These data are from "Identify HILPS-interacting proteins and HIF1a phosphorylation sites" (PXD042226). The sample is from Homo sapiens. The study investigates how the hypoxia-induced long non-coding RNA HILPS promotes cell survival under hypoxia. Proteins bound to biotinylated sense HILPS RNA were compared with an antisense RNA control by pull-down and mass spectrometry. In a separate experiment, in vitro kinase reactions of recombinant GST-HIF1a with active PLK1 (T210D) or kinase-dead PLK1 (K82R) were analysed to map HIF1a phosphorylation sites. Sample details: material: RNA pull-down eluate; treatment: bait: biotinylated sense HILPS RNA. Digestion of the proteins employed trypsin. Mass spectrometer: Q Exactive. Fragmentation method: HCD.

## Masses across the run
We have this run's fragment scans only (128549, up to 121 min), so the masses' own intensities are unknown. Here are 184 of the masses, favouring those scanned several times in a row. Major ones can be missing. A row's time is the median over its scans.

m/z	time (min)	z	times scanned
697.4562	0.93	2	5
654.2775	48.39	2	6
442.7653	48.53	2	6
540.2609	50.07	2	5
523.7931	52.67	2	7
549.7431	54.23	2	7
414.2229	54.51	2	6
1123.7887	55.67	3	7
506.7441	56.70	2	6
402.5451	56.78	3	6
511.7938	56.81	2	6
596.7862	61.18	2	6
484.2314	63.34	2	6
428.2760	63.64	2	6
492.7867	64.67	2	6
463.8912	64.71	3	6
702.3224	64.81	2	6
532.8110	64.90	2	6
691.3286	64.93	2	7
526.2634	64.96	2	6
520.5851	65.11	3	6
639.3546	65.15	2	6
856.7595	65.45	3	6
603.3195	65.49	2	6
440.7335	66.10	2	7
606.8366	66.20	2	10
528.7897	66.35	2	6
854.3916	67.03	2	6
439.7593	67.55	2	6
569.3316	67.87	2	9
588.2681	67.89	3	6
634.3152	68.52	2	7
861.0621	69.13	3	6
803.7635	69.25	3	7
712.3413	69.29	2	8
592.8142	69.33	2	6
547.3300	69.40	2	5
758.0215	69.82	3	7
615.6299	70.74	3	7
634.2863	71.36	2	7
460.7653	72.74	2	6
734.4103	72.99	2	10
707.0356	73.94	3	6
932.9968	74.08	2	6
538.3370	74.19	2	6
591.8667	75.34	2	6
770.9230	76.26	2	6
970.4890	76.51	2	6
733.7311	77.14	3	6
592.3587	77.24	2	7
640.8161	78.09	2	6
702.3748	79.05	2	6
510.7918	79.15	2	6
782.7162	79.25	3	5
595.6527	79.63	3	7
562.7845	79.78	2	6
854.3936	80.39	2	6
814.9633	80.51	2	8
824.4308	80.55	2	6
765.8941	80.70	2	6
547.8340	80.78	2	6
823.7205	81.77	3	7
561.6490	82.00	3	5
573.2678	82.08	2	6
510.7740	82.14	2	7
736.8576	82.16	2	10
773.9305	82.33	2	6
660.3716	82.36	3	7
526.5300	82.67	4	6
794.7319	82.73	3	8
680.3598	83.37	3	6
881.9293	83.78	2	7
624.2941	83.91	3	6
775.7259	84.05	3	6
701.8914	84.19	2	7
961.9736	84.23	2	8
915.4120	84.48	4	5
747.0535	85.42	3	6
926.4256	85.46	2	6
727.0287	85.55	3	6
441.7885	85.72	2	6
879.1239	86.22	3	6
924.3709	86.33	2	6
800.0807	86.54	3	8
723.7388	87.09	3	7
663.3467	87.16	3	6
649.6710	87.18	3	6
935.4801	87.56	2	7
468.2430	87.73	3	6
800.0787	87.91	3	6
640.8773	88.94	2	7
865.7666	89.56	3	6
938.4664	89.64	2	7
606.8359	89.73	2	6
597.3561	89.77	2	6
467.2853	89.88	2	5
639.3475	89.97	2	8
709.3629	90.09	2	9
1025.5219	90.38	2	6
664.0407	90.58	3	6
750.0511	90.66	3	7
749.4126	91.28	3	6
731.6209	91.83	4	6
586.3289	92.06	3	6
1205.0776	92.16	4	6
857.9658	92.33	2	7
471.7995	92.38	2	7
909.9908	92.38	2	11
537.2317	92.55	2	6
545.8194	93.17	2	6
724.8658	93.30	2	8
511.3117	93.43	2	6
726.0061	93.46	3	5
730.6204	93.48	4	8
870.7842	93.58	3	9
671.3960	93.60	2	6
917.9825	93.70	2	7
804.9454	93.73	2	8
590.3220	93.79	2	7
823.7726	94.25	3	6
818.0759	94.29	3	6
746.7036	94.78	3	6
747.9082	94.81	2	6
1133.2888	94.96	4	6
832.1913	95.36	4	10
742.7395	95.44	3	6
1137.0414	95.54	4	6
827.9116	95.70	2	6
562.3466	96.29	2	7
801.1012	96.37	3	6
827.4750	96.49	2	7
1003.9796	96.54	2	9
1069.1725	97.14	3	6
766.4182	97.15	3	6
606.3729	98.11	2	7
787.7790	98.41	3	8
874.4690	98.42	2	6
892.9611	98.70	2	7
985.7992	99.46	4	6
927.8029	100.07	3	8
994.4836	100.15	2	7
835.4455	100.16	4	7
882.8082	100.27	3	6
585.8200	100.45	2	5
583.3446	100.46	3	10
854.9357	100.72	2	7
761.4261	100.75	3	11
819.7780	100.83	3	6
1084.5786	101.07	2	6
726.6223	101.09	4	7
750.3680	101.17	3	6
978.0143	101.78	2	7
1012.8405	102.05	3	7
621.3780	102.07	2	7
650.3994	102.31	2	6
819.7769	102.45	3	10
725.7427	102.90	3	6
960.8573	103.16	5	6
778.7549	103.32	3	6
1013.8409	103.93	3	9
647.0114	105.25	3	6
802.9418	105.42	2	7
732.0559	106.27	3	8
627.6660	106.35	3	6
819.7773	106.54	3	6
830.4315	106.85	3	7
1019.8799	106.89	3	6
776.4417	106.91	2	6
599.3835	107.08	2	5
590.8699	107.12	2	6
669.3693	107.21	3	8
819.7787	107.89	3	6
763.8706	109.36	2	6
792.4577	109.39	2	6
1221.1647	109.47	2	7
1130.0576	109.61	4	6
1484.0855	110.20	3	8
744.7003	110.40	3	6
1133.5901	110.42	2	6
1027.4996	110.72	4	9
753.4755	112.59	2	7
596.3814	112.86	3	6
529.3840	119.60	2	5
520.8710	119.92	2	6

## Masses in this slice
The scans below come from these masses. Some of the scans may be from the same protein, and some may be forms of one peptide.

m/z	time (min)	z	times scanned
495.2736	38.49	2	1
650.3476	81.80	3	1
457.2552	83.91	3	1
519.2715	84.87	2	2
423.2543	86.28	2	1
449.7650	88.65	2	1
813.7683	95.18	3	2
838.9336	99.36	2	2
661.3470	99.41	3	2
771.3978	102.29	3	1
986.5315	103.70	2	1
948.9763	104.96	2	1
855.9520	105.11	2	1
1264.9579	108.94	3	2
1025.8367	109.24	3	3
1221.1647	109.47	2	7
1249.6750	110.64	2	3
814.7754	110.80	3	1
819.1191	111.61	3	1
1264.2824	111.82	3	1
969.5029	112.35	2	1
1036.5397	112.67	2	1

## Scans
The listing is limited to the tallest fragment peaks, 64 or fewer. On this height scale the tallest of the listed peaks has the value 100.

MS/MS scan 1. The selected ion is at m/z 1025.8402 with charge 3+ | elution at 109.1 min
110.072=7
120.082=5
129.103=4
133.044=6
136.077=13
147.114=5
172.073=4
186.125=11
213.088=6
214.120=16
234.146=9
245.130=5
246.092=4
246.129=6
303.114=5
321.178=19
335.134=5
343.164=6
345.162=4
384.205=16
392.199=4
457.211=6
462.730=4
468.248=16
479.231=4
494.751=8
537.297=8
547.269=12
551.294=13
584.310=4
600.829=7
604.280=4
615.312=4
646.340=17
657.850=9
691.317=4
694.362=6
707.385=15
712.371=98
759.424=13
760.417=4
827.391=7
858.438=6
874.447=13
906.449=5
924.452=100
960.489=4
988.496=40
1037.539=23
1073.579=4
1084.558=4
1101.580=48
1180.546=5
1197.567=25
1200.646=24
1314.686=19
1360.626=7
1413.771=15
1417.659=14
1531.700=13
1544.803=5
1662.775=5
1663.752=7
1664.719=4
First choice: VFHYVLDNLVNVMNGYC(cam)LPDPFFSSK
Certainty: 99%
Source protein: Acetyl-CoA carboxylase 1 (ACACA, Q13085)
Peak identities: 924.452 y8, 712.371 y6, 1101.580 b9, 988.496 b8, 1197.567 y10, 1200.646 b10, 1037.539 y9, 1314.686 b11, 321.178 y3, 646.340 b5, 214.120 internal VN, 384.205 b3, 468.248 y4, 707.385 b12^2, 1413.771 b12, 1417.659 y12, 1531.700 y13, 874.447 b7, 551.294 b9^2, 759.424 b6, 136.077 immonium Y, 547.269 b4, 186.125 internal VN-28, 234.146 y2, 657.850 b11^2, 494.751 b8^2, 110.072 immonium H, 1360.626 y11, 827.391 y7, 600.829 b10^2, 133.044 immonium C(cam), 694.362 y6-18, 858.438 b15^2, 457.211 internal PDPF, 213.088 internal PD, 343.164 internal LDN, 335.134 internal NGY, 906.449 y8-18, 147.114 y1, 245.130 internal PF, 303.114 internal MNG, 120.082 immonium F, 1544.803 b13, 1180.546 y10-17, 604.280 internal PDPFF, 246.092 internal MN, 1073.579 a9, 129.103 y1-18, 345.162 internal NVM, 172.073 internal NG, 691.317 internal PDPFFS, 462.730 y8^2, 1084.558 b9-17, 479.231 internal PFFS, 392.199 internal PFF, 615.312 y5

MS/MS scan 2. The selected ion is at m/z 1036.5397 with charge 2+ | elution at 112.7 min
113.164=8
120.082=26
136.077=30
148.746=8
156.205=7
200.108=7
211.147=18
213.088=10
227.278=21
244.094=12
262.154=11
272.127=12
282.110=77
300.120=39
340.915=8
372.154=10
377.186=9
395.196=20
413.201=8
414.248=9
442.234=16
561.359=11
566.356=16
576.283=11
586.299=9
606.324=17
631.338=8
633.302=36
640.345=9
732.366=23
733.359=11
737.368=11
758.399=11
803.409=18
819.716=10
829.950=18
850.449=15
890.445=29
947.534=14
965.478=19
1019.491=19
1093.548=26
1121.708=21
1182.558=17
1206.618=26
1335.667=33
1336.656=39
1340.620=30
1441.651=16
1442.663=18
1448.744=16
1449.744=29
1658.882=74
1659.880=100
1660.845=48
First choice: DPSLPLLELQDIMTSVSGR at M+1
Certainty: 90%
Source protein: Acetyl-CoA carboxylase 1 (ACACA, Q13085)
Peak identities: 1659.880 y15 isotope, 282.110 b3-18, 1658.882 y15, 300.120 b3, 1335.667 y12, 1449.744 y13 isotope, 1206.618 y11, 1093.548 y10, 395.196 b4-18, 965.478 y9, 829.950 y15^2, 606.324 y6, 1448.744 y13, 566.356 internal PLLEL, 850.449 y8, 272.127 a3, 737.368 y7, 213.088 b2, 413.201 b4

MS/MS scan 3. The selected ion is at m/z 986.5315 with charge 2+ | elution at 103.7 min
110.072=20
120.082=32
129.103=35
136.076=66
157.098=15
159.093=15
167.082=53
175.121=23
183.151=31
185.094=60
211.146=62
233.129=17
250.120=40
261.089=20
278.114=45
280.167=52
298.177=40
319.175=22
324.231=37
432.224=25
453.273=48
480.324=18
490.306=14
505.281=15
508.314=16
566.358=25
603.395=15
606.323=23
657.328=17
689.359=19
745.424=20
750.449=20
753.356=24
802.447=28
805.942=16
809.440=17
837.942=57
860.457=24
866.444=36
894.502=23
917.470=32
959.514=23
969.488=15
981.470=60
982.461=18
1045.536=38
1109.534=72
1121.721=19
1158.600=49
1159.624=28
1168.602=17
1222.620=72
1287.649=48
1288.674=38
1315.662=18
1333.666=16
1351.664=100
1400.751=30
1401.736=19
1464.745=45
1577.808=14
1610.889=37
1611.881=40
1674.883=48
First choice: PSLPLLELQDIM(ox)TSVSGR
Certainty: 99%
Source protein: Acetyl-CoA carboxylase 1 (ACACA, Q13085)
Peak identities: 1351.664 y12, 1109.534 y10, 1222.620 y11, 211.146 internal LP, 185.094 b2, 981.470 y9, 837.942 y15^2, 167.082 b2-18, 280.167 b3-18, 453.273 internal PLLE, 1674.883 y15, 1464.745 y13, 298.177 b3, 1611.881 y15-64 isotope, 1045.536 y10-64, 324.231 internal LPL, 1610.889 y15-64, 866.444 y8, 917.470 y9-64, 183.151 internal LP-28, 1400.751 y13-64, 802.447 y8-64, 566.358 internal PLLEL, 753.356 y7, 175.121 y1, 894.502 y16^2, 606.323 y6, 319.175 y3, 750.449 b7, 689.359 y7-64, 480.324 a5, 805.942 y15-64^2, 508.314 b5, 1333.666 y12-18, 157.098 a2, 603.395 b6-18, 505.281 y5, 1577.808 y14, 490.306 b5-18

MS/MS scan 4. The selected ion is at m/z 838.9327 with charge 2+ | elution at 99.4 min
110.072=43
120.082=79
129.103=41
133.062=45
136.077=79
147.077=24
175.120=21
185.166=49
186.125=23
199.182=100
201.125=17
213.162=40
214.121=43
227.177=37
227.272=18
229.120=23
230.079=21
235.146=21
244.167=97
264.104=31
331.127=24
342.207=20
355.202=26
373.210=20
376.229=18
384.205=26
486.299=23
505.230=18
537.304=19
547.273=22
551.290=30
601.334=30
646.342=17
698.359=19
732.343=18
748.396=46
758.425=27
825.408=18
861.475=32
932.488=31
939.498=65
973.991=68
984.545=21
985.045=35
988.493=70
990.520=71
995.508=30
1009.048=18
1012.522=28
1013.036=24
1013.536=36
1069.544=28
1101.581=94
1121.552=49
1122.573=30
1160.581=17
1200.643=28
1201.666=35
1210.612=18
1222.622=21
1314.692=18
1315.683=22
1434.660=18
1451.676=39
Against scan 1, the neutral mass is about 1398.65 Da lighter. The peaks in common include that scan's b3, b4, b5, b8, b9, b9^2, b10 and b11.
First choice: VFHYVLDNLVNVMN
Certainty: 99%
Source protein: Acetyl-CoA carboxylase 1 (ACACA, Q13085)
Peak identities: 1101.581 b9, 120.082 immonium F, 136.077 immonium Y, 988.493 b8, 133.062 y1, 110.072 immonium H, 264.104 y2, 551.290 b9^2, 1200.643 b10, 384.205 b3, 547.273 b4, 1314.692 b11, 376.229 internal YVL, 646.342 b5

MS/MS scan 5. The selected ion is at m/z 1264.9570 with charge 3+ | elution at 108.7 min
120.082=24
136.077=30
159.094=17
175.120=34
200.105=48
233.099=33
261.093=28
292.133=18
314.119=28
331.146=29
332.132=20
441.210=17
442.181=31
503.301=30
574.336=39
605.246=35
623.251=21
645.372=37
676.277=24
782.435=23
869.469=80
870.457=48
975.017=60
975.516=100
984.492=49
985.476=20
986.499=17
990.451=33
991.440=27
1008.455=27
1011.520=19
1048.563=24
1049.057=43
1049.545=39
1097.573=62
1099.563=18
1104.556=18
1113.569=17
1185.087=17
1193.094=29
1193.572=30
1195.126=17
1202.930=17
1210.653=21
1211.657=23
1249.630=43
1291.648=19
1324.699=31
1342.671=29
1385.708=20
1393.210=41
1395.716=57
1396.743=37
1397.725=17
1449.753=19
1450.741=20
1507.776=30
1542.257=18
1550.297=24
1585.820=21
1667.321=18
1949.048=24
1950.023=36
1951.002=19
First choice: EMAQYASNITSVLC(cam)QFPSQQIAN(deam)ILDSHAATLNR
Certainty: 40%
Lower-ranked matches: EMAQYASNITSVLC(cam)QFPSQQ(deam)IANILDSHAATLNR - 25%; EMAQYASNITSVLC(cam)QFPSQ(deam)QIANILDSHAATLNR - 20%
Same sequence; the site is what is uncertain.
Source protein: Acetyl-CoA carboxylase 1 (ACACA, Q13085)
Peak identities (top candidate): 975.516 y18^2, 869.469 y8, 1097.573 y10, 984.492 y9, 200.105 internal AQ, 1049.057 y19^2, 1249.630 y22^2, 1393.210 y25^2, 574.336 y5, 645.372 y6, 1396.743 y13, 1950.023 y18, 605.246 b5-18, 175.120 y1, 233.099 a2, 990.451 b9-18, 442.181 b4-18, 136.077 immonium Y, 503.301 y4, 331.146 internal MAQ, 1193.094 y21^2, 1342.671 y24^2, 261.093 b2, 314.119 b3-18, 991.440 b9-17, 1008.455 b9, 1550.297 y28^2, 676.277 b6-18, 120.082 immonium F, 1211.657 y11 isotope, 782.435 y7, 1585.820 y29^2, 623.251 b5, 1210.653 y11, 332.132 b3, 1449.753 y26^2, 1667.321 y30^2, 292.133 internal QY, 1104.556 y20-17^2, 441.210 internal PSQQ

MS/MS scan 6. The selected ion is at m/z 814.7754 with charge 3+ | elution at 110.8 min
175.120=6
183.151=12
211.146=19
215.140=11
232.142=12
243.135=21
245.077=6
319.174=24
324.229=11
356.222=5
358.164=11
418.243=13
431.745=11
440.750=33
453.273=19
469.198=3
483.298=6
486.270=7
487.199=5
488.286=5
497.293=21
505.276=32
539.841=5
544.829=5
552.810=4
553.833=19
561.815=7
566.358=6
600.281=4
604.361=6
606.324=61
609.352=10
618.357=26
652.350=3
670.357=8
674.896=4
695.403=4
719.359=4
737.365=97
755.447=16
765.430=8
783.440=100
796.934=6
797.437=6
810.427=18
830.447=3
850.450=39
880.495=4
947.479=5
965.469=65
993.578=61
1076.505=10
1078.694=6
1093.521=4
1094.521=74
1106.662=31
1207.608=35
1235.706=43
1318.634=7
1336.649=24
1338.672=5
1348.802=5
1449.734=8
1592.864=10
Compared with scan 3, the neutral mass is about 470.26 Da heavier. Shared peaks include that scan's y1, y3, y5 and y6.
First choice: TLRDPSLPLLELQ(deam)DIMTSVSGR
Certainty: 99%
Source protein: Acetyl-CoA carboxylase 1 (ACACA, Q13085)
Peak identities: 783.440 b7, 737.365 y7, 1094.521 y10, 965.469 y9, 993.578 b9, 606.324 y6, 1235.706 b11, 850.450 y8, 1207.608 y11, 440.750 b8^2, 505.276 y5, 1106.662 b10, 618.357 b11^2, 1336.649 y12, 319.174 y3, 243.135 internal LE, 497.293 b9^2, 453.273 internal PLLE, 553.833 b10^2, 211.146 internal LP, 755.447 a7, 418.243 y4, 183.151 internal LP-28, 232.142 y2, 358.164 internal LQ(deam)D, 324.229 internal LPL, 215.140 b2, 431.745 b8-18^2, 1076.505 y10-18, 609.352 b11-18^2, 1592.864 b14, 1449.734 y13, 670.357 b6, 765.430 b7-18, 486.270 b4, 1318.634 y12-18, 797.437 b14^2 isotope, 566.358 internal PLLEL, 175.120 y1, 796.934 b14^2, 245.077 internal Q(deam)D, 1348.802 b12, 488.286 b9-18^2, 544.829 b10-18^2, 356.222 internal LLE, 674.896 b12^2, 719.359 y7-18, 695.403 internal PLLELQ(deam), 880.495 b8, 652.350 b6-18, 830.447 y15^2

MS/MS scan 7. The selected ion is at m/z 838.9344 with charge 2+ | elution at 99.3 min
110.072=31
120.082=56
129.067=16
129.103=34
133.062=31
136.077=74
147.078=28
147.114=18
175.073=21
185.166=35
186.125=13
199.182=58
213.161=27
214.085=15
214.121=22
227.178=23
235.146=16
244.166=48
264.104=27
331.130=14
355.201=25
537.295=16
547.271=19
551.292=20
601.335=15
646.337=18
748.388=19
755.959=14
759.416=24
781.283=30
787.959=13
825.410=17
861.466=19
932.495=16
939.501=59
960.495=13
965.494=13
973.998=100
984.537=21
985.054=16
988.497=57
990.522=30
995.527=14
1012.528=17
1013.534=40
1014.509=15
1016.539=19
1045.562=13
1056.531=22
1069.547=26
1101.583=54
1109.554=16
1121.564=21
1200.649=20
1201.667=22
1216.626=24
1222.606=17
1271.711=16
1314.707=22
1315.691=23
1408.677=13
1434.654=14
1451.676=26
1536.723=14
The same precursor as scan 4 and at about the same time. Shared peaks include that scan's b5, b8, b9, b9^2, b10, b11, y1 and y2.
First choice: VFHYVLDNLVNVMN
Certainty: 99%
Source protein: Acetyl-CoA carboxylase 1 (ACACA, Q13085)
Peak identities: 136.077 immonium Y, 988.497 b8, 120.082 immonium F, 1101.583 b9, 1013.534 y9-18, 110.072 immonium H, 133.062 y1, 264.104 y2, 759.416 b6, 1314.707 b11, 1200.649 b10, 551.292 b9^2, 547.271 b4, 646.337 b5, 1014.509 y9-17, 960.495 a8

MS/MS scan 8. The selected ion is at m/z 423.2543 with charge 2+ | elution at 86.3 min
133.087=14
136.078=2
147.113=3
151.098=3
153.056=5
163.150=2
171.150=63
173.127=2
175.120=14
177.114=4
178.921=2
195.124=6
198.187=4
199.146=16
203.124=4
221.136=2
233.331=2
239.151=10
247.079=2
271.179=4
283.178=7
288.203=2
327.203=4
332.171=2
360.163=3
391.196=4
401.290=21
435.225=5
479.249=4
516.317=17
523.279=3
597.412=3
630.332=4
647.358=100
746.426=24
First choice: VVMDLLR
Certainty: 99%
Source protein: Acetyl-CoA carboxylase 1 (ACACA, Q13085)
Peak identities: 647.358 y5, 171.150 a2, 746.426 y6, 401.290 y3, 516.317 y4, 199.146 b2, 175.120 y1, 271.179 y2-17, 630.332 y5-17, 360.163 internal MDL, 288.203 y2

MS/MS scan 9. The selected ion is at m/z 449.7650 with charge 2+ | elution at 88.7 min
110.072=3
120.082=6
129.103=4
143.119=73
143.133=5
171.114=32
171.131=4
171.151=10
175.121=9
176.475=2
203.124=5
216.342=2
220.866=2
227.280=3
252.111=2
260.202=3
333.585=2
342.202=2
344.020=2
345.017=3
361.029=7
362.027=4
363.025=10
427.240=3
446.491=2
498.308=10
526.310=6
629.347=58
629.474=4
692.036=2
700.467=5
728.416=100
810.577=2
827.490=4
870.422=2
First choice: AVVMD(-h2o)LLR
Certainty: 85%
Source protein: Acetyl-CoA carboxylase 1 (ACACA, Q13085)
Peak identities: 728.416 y6, 143.119 a2, 629.347 y5, 171.114 b2, 498.308 y4, 175.121 y1, 827.490 y7

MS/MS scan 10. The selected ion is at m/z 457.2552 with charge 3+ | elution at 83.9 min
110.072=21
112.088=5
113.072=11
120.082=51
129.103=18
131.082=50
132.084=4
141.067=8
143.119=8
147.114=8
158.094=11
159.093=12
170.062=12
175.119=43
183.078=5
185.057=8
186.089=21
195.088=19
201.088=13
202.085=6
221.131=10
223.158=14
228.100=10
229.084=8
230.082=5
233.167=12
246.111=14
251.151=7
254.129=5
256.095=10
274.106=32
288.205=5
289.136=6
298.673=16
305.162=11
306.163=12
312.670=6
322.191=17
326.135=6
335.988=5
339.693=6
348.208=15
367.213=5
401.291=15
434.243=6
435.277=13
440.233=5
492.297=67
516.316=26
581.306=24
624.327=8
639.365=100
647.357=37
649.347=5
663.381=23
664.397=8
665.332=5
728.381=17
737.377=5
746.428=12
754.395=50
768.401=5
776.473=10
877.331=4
Against scan 8, the neutral mass is about 524.25 Da heavier. The peaks in common include scan 8's y1, y2, y3, y4, y5 and y6.
First choice: GHMKAVVMDLLR
Certainty: 99%
Source protein: Acetyl-CoA carboxylase 1 (ACACA, Q13085)
Peak identities: 175.119 y1, 647.357 y5, 516.316 y4, 110.072 immonium H, 195.088 b2, 401.291 y3, 746.428 y6, 158.094 y1-17, 624.327 b6, 312.670 b6^2, 254.129 b5-18^2, 288.205 y2, 112.088 immonium R-17

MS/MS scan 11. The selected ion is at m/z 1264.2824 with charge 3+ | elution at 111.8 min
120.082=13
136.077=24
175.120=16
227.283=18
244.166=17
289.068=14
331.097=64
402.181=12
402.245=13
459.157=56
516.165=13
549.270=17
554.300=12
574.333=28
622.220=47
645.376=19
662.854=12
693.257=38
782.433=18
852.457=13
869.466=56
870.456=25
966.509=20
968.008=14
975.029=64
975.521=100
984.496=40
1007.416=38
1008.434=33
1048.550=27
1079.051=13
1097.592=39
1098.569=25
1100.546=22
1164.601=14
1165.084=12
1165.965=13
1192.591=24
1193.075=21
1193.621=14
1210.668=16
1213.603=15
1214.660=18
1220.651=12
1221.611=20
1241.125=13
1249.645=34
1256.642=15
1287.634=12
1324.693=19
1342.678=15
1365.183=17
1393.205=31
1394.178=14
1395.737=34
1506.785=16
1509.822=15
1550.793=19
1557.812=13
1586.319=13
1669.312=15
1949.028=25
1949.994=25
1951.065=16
First choice: EM(ox)AQ(-nh3)YASNITSVLC(cam)QFPSQQIANILDSHAATLNR
Certainty: 50%
Source protein: Acetyl-CoA carboxylase 1 (ACACA, Q13085), if the peptide is right
Peak identities: 975.029 y18^2, 459.157 b4, 869.466 y8, 622.220 b5, 984.496 y9, 693.257 b6, 1007.416 b9, 1395.737 y13, 574.333 y5, 1048.550 y19^2, 1949.028 y18, 136.077 immonium Y, 1192.591 y21^2, 966.509 y18-17^2, 645.376 y6, 1324.693 y12, 782.433 y7, 175.120 y1, 1210.668 y11, 1193.621 y11-17, 120.082 immonium F, 402.245 y3, 662.854 y12^2, 402.181 internal LC(cam)Q

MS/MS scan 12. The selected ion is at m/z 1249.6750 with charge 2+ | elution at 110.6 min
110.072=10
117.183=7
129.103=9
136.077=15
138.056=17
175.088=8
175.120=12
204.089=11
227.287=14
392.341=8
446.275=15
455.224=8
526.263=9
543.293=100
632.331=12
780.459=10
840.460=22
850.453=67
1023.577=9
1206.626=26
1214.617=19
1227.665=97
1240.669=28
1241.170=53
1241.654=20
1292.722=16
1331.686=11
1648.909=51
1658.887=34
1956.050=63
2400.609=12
First choice: (cam)-TLRDPSLPLLELQDIMTSVSGR
Certainty: 35%
Source protein: Acetyl-CoA carboxylase 1 (ACACA, Q13085), if the peptide is right
Peak identities: 543.293 b4, 850.453 y8, 1956.050 y18, 1241.170 parent-17^2, 1648.909 b14, 1658.887 y15, 1240.669 parent-18^2, 1206.626 y11, 840.460 b7, 1292.722 b11, 175.120 y1, 526.263 b4-17

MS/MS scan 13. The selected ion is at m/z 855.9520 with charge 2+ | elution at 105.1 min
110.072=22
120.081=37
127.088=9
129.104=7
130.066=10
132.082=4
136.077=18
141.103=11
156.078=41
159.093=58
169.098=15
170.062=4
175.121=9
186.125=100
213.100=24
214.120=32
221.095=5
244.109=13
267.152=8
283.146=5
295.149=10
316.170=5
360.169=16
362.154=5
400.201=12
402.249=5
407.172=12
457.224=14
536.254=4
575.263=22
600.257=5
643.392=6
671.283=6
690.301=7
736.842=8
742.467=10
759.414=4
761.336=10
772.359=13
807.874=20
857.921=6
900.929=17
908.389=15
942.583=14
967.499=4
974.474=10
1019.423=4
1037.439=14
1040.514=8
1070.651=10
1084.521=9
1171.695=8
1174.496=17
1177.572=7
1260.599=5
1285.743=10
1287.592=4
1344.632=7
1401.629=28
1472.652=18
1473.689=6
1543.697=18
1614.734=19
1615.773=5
First choice: FFMNTQSIVQLVQR
Certainty: 90%
Source protein: Acetyl-CoA carboxylase 1 (ACACA, Q13085)
Peak identities: 120.081 immonium F, 942.583 y8, 742.467 y6, 1285.743 y11, 295.149 b2, 1070.651 y9, 175.121 y1, 267.152 a2, 1171.695 y10, 643.392 y5, 402.249 y3

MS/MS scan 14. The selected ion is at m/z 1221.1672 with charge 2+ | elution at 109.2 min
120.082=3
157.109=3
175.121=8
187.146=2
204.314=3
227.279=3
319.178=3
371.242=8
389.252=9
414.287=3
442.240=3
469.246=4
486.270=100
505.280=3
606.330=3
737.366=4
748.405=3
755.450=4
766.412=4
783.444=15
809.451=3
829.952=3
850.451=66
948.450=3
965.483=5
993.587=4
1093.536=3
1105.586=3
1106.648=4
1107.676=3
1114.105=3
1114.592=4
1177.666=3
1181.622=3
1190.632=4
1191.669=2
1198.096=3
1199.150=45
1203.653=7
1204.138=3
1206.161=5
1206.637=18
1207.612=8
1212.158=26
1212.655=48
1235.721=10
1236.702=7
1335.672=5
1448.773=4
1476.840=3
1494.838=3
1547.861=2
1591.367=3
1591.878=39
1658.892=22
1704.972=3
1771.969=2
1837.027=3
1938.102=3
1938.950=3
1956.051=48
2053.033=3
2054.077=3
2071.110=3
Compared with scan 6, the neutral mass is about 0.98 Da lighter. Shared peaks include scan 6's b11, y1, y3, y5, y6, y7, y8 and y9. Shifted by that mass: scan 6's b14 to 1591.878, y10 to 1093.536, y11 to 1206.637, y12 to 1335.672, y13 to 1448.773.
First choice: TLRDPSLPLLELQDIMTSVSGR
Certainty: 99%
Source protein: Acetyl-CoA carboxylase 1 (ACACA, Q13085)
Peak identities: 486.270 b4, 850.451 y8, 1956.051 y18, 1212.655 parent-17^2, 1591.878 b14, 1212.158 parent-18^2, 1658.892 y15, 1206.637 y11, 783.444 b7, 1235.721 b11, 371.242 b3, 175.121 y1, 1335.672 y12, 965.483 y9, 1106.648 b10, 469.246 b4-17, 737.366 y7, 766.412 b7-17, 993.587 b9, 1448.773 y13, 755.450 a7, 1105.586 b20^2, 319.178 y3, 1093.536 y10, 1114.105 y20^2, 1704.972 b15, 157.109 y1-18, 505.280 y5, 1476.840 b13, 948.450 y9-17, 2071.110 y19, 606.330 y6, 2054.077 y19-17, 829.952 y15^2, 2053.033 y19-18, 1771.969 y16, 187.146 a2

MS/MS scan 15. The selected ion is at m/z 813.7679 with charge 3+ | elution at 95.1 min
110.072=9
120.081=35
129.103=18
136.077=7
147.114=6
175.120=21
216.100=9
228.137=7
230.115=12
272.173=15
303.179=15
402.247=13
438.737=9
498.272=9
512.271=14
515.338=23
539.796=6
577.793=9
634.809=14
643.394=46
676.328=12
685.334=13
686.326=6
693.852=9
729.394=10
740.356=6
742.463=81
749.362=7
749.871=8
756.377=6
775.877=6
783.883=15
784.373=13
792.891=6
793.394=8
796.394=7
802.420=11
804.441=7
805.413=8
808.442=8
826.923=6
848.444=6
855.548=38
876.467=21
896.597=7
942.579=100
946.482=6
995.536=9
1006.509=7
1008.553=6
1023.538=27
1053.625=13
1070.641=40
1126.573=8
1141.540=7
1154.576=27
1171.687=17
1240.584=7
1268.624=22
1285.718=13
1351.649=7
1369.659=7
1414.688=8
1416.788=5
Against scan 13, this peptide measures about 728.39 Da heavier. The peaks in common include scan 13's y1, y3, y5, y6, y8, y9, y10 and y11. Moved by the same mass: scan 13's b2 to 1023.538 (b8 here).
First choice: KSEREVFFMNTQSIVQLVQR
Certainty: 99%
Source protein: Acetyl-CoA carboxylase 1 (ACACA, Q13085)
Peak identities: 942.579 y8, 742.463 y6, 643.394 y5, 1070.641 y9, 855.548 y7, 120.081 immonium F, 1023.538 b8, 1154.576 b9, 515.338 y4, 1268.624 b10, 175.120 y1, 876.467 b7, 1171.687 y10, 303.179 y2, 783.883 b13-18^2, 512.271 b8^2, 634.809 b10^2, 1285.718 y11, 402.247 y3, 784.373 b13-17^2, 685.334 b11^2, 1053.625 y9-17, 230.115 internal TQ, 676.328 b11-18^2, 729.394 b6, 995.536 a8, 438.737 b7^2, 577.793 b9^2, 216.100 internal NT, 793.394 b13^2 isotope, 1006.509 b8-17, 749.362 b12^2, 228.137 internal VQ, 1369.659 b11, 1351.649 b11-18, 740.356 b12-18^2, 792.891 b13^2, 1416.788 y12

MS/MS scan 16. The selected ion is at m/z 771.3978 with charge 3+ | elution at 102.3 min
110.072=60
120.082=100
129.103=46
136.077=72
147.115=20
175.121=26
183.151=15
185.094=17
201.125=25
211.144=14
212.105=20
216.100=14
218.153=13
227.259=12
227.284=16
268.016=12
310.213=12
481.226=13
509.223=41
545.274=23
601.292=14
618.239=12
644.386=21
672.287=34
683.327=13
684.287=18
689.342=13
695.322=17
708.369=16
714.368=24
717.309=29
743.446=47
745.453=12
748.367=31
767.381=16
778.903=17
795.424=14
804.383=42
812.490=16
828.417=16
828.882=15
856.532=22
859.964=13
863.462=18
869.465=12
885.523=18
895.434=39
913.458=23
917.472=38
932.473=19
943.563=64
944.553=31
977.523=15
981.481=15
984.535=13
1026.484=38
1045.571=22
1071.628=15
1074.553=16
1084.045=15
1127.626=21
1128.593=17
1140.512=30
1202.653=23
First choice: SEREVFFMNTQSIVQLVQ(deam)R
Certainty: 55%
Lower-ranked matches: SEREVFFMNTQSIVQ(deam)LVQR - 45%
Same sequence; the site is what is uncertain.
Source protein: Acetyl-CoA carboxylase 1 (ACACA, Q13085)
Peak identities (top candidate): 120.082 immonium F, 943.563 y8, 743.446 y6, 895.434 b7, 1026.484 b8, 748.367 b6, 1140.512 b9, 175.121 y1, 856.532 y7, 644.386 y5, 1071.628 y9, 601.292 b5

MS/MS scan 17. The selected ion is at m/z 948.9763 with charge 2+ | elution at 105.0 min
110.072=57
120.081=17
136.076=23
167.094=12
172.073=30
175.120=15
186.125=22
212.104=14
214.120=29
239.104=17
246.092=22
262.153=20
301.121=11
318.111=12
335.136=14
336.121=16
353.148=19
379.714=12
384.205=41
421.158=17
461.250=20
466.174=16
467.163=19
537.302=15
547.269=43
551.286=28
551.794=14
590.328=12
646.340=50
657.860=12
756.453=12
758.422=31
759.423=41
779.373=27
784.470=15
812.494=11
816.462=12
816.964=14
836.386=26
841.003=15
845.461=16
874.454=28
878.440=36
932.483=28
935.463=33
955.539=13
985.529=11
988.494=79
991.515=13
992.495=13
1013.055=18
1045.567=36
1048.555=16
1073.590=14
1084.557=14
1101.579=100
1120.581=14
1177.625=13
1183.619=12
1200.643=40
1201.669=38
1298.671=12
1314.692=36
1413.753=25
Against scan 7, this peptide measures about 220.08 Da heavier. Recurring here: that scan's b4, b5, b6, b8, b9, b10 and b11. Moved by the same mass: that scan's y1 to 353.148 (y3 here).
First choice: VFHYVLDNLVNVMNGY
Certainty: 99%
Source protein: Acetyl-CoA carboxylase 1 (ACACA, Q13085)
Peak identities: 1101.579 b9, 988.494 b8, 110.072 immonium H, 646.340 b5, 547.269 b4, 384.205 b3, 759.423 b6, 1200.643 b10, 1314.692 b11, 172.073 internal NG, 214.120 internal VN, 874.454 b7, 1413.753 b12, 136.076 immonium Y, 186.125 internal VN-28, 246.092 internal MN, 467.163 y4-17, 353.148 y3, 239.104 y2, 120.081 immonium F, 336.121 y3-17, 1073.590 a9, 1084.557 b9-17, 335.136 y3-18, 1183.619 b10-17

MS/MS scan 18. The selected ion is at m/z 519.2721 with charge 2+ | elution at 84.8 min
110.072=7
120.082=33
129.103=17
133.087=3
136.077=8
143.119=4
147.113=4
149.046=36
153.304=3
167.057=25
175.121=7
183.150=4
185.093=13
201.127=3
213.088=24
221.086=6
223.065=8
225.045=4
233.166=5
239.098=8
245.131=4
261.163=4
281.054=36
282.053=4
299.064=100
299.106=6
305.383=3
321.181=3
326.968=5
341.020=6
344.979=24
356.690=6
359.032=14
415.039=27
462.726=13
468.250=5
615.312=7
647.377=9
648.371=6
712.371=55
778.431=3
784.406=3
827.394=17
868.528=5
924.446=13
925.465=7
Relative to scan 1, this peptide measures about 2037.97 Da lighter. Shared peaks include that scan's y1, y3, y4, y5, y6, y7, y8 and y8^2.
First choice: LPDPFFSSK
Certainty: 99%
Source protein: Acetyl-CoA carboxylase 1 (ACACA, Q13085)
Peak identities: 712.371 y6, 120.082 immonium F, 129.103 y1-18, 827.394 y7, 462.726 y8^2, 924.446 y8, 615.312 y5, 356.690 y6^2, 468.250 y4, 183.150 a2, 147.113 y1, 321.181 y3

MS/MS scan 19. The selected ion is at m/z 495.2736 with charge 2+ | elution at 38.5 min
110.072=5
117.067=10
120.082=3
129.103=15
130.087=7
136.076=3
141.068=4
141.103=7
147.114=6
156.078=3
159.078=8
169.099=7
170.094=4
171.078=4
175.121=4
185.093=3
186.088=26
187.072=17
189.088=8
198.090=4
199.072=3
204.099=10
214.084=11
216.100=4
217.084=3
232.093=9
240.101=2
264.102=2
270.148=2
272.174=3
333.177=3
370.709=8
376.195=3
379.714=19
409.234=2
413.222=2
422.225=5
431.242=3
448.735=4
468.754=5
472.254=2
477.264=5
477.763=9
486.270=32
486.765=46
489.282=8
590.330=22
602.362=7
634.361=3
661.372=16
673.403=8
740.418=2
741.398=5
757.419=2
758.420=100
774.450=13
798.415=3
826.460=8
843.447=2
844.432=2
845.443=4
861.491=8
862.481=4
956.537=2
First choice: QSTALRGEK
Certainty: 99%
Source protein: Acetyl-CoA carboxylase 1 (ACACA, Q13085)
Peak identities: 486.765 parent-17^2, 486.270 parent-18^2, 129.103 y1-18, 774.450 y7, 861.491 y8, 673.403 y6, 489.282 y4, 130.087 y1-17, 602.362 y5, 147.114 y1, 422.225 b8^2, 198.090 b2-18, 216.100 b2, 333.177 y3, 199.072 b2-17, 431.242 y8^2, 843.447 b8, 757.419 y7-17, 472.254 y4-17, 413.222 b8-18^2

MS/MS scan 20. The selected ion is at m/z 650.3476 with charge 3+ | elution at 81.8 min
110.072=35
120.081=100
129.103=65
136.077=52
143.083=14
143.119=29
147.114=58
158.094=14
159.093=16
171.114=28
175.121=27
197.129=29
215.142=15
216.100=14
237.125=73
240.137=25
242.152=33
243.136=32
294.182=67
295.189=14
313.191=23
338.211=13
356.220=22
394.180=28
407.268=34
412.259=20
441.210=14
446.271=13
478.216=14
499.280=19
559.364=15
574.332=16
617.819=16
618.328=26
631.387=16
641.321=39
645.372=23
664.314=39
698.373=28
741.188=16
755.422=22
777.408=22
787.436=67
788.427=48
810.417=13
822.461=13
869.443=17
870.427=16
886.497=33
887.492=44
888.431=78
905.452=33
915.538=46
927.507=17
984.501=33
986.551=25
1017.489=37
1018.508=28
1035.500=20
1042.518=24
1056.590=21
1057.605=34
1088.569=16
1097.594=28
First choice: PSQQIANILDSHAATLNR
Certainty: 65%
Source protein: Acetyl-CoA carboxylase 1 (ACACA, Q13085), if the peptide is right
Peak identities: 110.072 immonium H, 984.501 y9, 698.373 y13^2, 175.121 y1, 645.372 y6, 869.443 y8, 574.332 y5, 158.094 y1-17, 441.210 b4, 810.417 y15-17^2

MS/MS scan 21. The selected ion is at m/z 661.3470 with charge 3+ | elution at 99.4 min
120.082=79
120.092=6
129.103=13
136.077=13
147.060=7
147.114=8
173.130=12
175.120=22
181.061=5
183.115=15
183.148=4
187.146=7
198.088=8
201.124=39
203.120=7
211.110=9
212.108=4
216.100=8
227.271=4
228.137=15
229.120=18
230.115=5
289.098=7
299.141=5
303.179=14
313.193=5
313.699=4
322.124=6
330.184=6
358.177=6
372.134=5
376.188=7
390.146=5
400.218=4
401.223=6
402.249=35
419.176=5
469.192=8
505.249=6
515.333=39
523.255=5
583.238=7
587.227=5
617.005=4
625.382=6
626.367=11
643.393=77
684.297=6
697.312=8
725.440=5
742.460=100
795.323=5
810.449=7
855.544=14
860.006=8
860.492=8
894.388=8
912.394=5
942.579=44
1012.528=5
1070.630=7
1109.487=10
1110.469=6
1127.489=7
First choice: unknown

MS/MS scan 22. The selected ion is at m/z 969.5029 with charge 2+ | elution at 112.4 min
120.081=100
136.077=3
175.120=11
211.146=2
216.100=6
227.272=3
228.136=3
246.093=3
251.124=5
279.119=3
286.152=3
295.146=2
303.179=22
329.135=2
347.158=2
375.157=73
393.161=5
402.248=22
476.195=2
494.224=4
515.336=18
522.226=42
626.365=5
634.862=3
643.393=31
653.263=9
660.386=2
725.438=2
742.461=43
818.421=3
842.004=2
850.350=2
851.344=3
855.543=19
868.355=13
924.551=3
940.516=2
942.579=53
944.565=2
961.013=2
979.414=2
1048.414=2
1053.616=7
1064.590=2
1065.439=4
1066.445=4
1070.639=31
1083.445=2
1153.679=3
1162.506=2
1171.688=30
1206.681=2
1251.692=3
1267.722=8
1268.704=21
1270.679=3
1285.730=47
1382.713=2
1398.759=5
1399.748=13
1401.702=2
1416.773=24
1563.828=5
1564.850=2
First choice: unknown

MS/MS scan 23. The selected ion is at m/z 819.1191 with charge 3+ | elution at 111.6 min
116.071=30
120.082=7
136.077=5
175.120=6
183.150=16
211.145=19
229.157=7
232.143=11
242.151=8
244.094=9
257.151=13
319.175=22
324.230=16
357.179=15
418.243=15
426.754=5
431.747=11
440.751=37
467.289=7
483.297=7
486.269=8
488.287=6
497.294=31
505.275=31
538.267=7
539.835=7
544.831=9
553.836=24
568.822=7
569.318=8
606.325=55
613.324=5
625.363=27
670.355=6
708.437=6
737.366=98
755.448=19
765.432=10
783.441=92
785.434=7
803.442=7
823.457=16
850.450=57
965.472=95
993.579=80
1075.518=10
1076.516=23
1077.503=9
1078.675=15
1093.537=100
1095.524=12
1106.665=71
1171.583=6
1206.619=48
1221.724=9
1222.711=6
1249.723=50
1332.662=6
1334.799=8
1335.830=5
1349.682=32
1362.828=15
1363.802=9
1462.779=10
Against scan 14, the neutral mass is about 14.02 Da heavier. The peaks in common include that scan's y3, y5, y6, y7, y8, y9, y10 and y11. Moved by the same mass: scan 14's b11 to 1249.723, y12 to 1349.682.
First choice: TLRDPSLPLLE(me)LQDIMTSVSGR
Certainty: 90%
Source protein: Acetyl-CoA carboxylase 1 (ACACA, Q13085)
Peak identities: 1093.537 y10, 737.366 y7, 965.472 y9, 783.441 b7, 993.579 b9, 1106.665 b10, 850.450 y8, 606.325 y6, 1249.723 b11, 1206.619 y11, 440.751 b8^2, 1349.682 y12, 497.294 b9^2, 505.275 y5, 625.363 b11^2, 553.836 b10^2, 1076.516 y10-17, 319.175 y3, 755.448 a7, 211.145 internal LP, 324.230 internal LPL, 183.150 internal LP-28, 357.179 internal LQD, 1078.675 a10, 418.243 y4, 257.151 internal LE(me), 232.143 y2, 431.747 b8-18^2, 765.432 b7-18, 1075.518 y10-18, 544.831 b10-18^2, 244.094 internal QD, 1221.724 a11, 486.269 b4, 242.151 internal LQ, 229.157 internal LE(me)-28, 538.267 y10-18^2, 467.289 internal PLLE(me), 785.434 y21^3, 670.355 b6, 708.437 internal PLLE(me)LQ, 488.287 b9-18^2, 1332.662 y12-17, 175.120 y1

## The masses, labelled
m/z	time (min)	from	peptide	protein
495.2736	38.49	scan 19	QSTALRGEK	ACACA
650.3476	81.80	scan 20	PSQQIANILDSHAATLNR (uncertain)	ACACA, if the peptide is right
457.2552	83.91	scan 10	GHMKAVVMDLLR	ACACA
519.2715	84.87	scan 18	LPDPFFSSK	ACACA
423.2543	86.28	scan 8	VVMDLLR	ACACA
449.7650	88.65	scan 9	AVVMD(-h2o)LLR	ACACA
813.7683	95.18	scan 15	KSEREVFFMNTQSIVQLVQR	ACACA
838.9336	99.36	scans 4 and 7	VFHYVLDNLVNVMN	ACACA
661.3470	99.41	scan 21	unknown	-
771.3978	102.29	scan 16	SEREVFFMNTQSIVQLVQ(deam)R (site uncertain)	ACACA
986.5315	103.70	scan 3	PSLPLLELQDIM(ox)TSVSGR	ACACA
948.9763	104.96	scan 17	VFHYVLDNLVNVMNGY	ACACA
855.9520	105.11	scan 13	FFMNTQSIVQLVQR	ACACA
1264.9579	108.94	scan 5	EMAQYASNITSVLC(cam)QFPSQQIAN(deam)ILDSHAATLNR (site uncertain)	ACACA
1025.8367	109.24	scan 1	VFHYVLDNLVNVMNGYC(cam)LPDPFFSSK	ACACA
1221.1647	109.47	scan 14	TLRDPSLPLLELQDIMTSVSGR	ACACA
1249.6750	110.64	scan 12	(cam)-TLRDPSLPLLELQDIMTSVSGR (only a guess)	ACACA, if the peptide is right
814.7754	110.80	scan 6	TLRDPSLPLLELQ(deam)DIMTSVSGR	ACACA
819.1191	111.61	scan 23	TLRDPSLPLLE(me)LQDIMTSVSGR	ACACA
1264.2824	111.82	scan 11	EM(ox)AQ(-nh3)YASNITSVLC(cam)QFPSQQIANILDSHAATLNR (uncertain)	ACACA, if the peptide is right
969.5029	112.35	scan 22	unknown	-
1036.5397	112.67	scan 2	DPSLPLLELQDIMTSVSGR at M+1	ACACA

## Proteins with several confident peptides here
- Scans 1, 2, 3, 4, 5, 6, 7, 8, 9, 10, 13, 14, 15, 16, 17, 18, 19 and 23: 15 peptides of Acetyl-CoA carboxylase 1 (ACACA, Q13085). These scans cover residues 840-848, 852-877, 888-909, 921-974 and 981-992 of its 2346 residues. Scans 11, 12 and 20 may belong here too.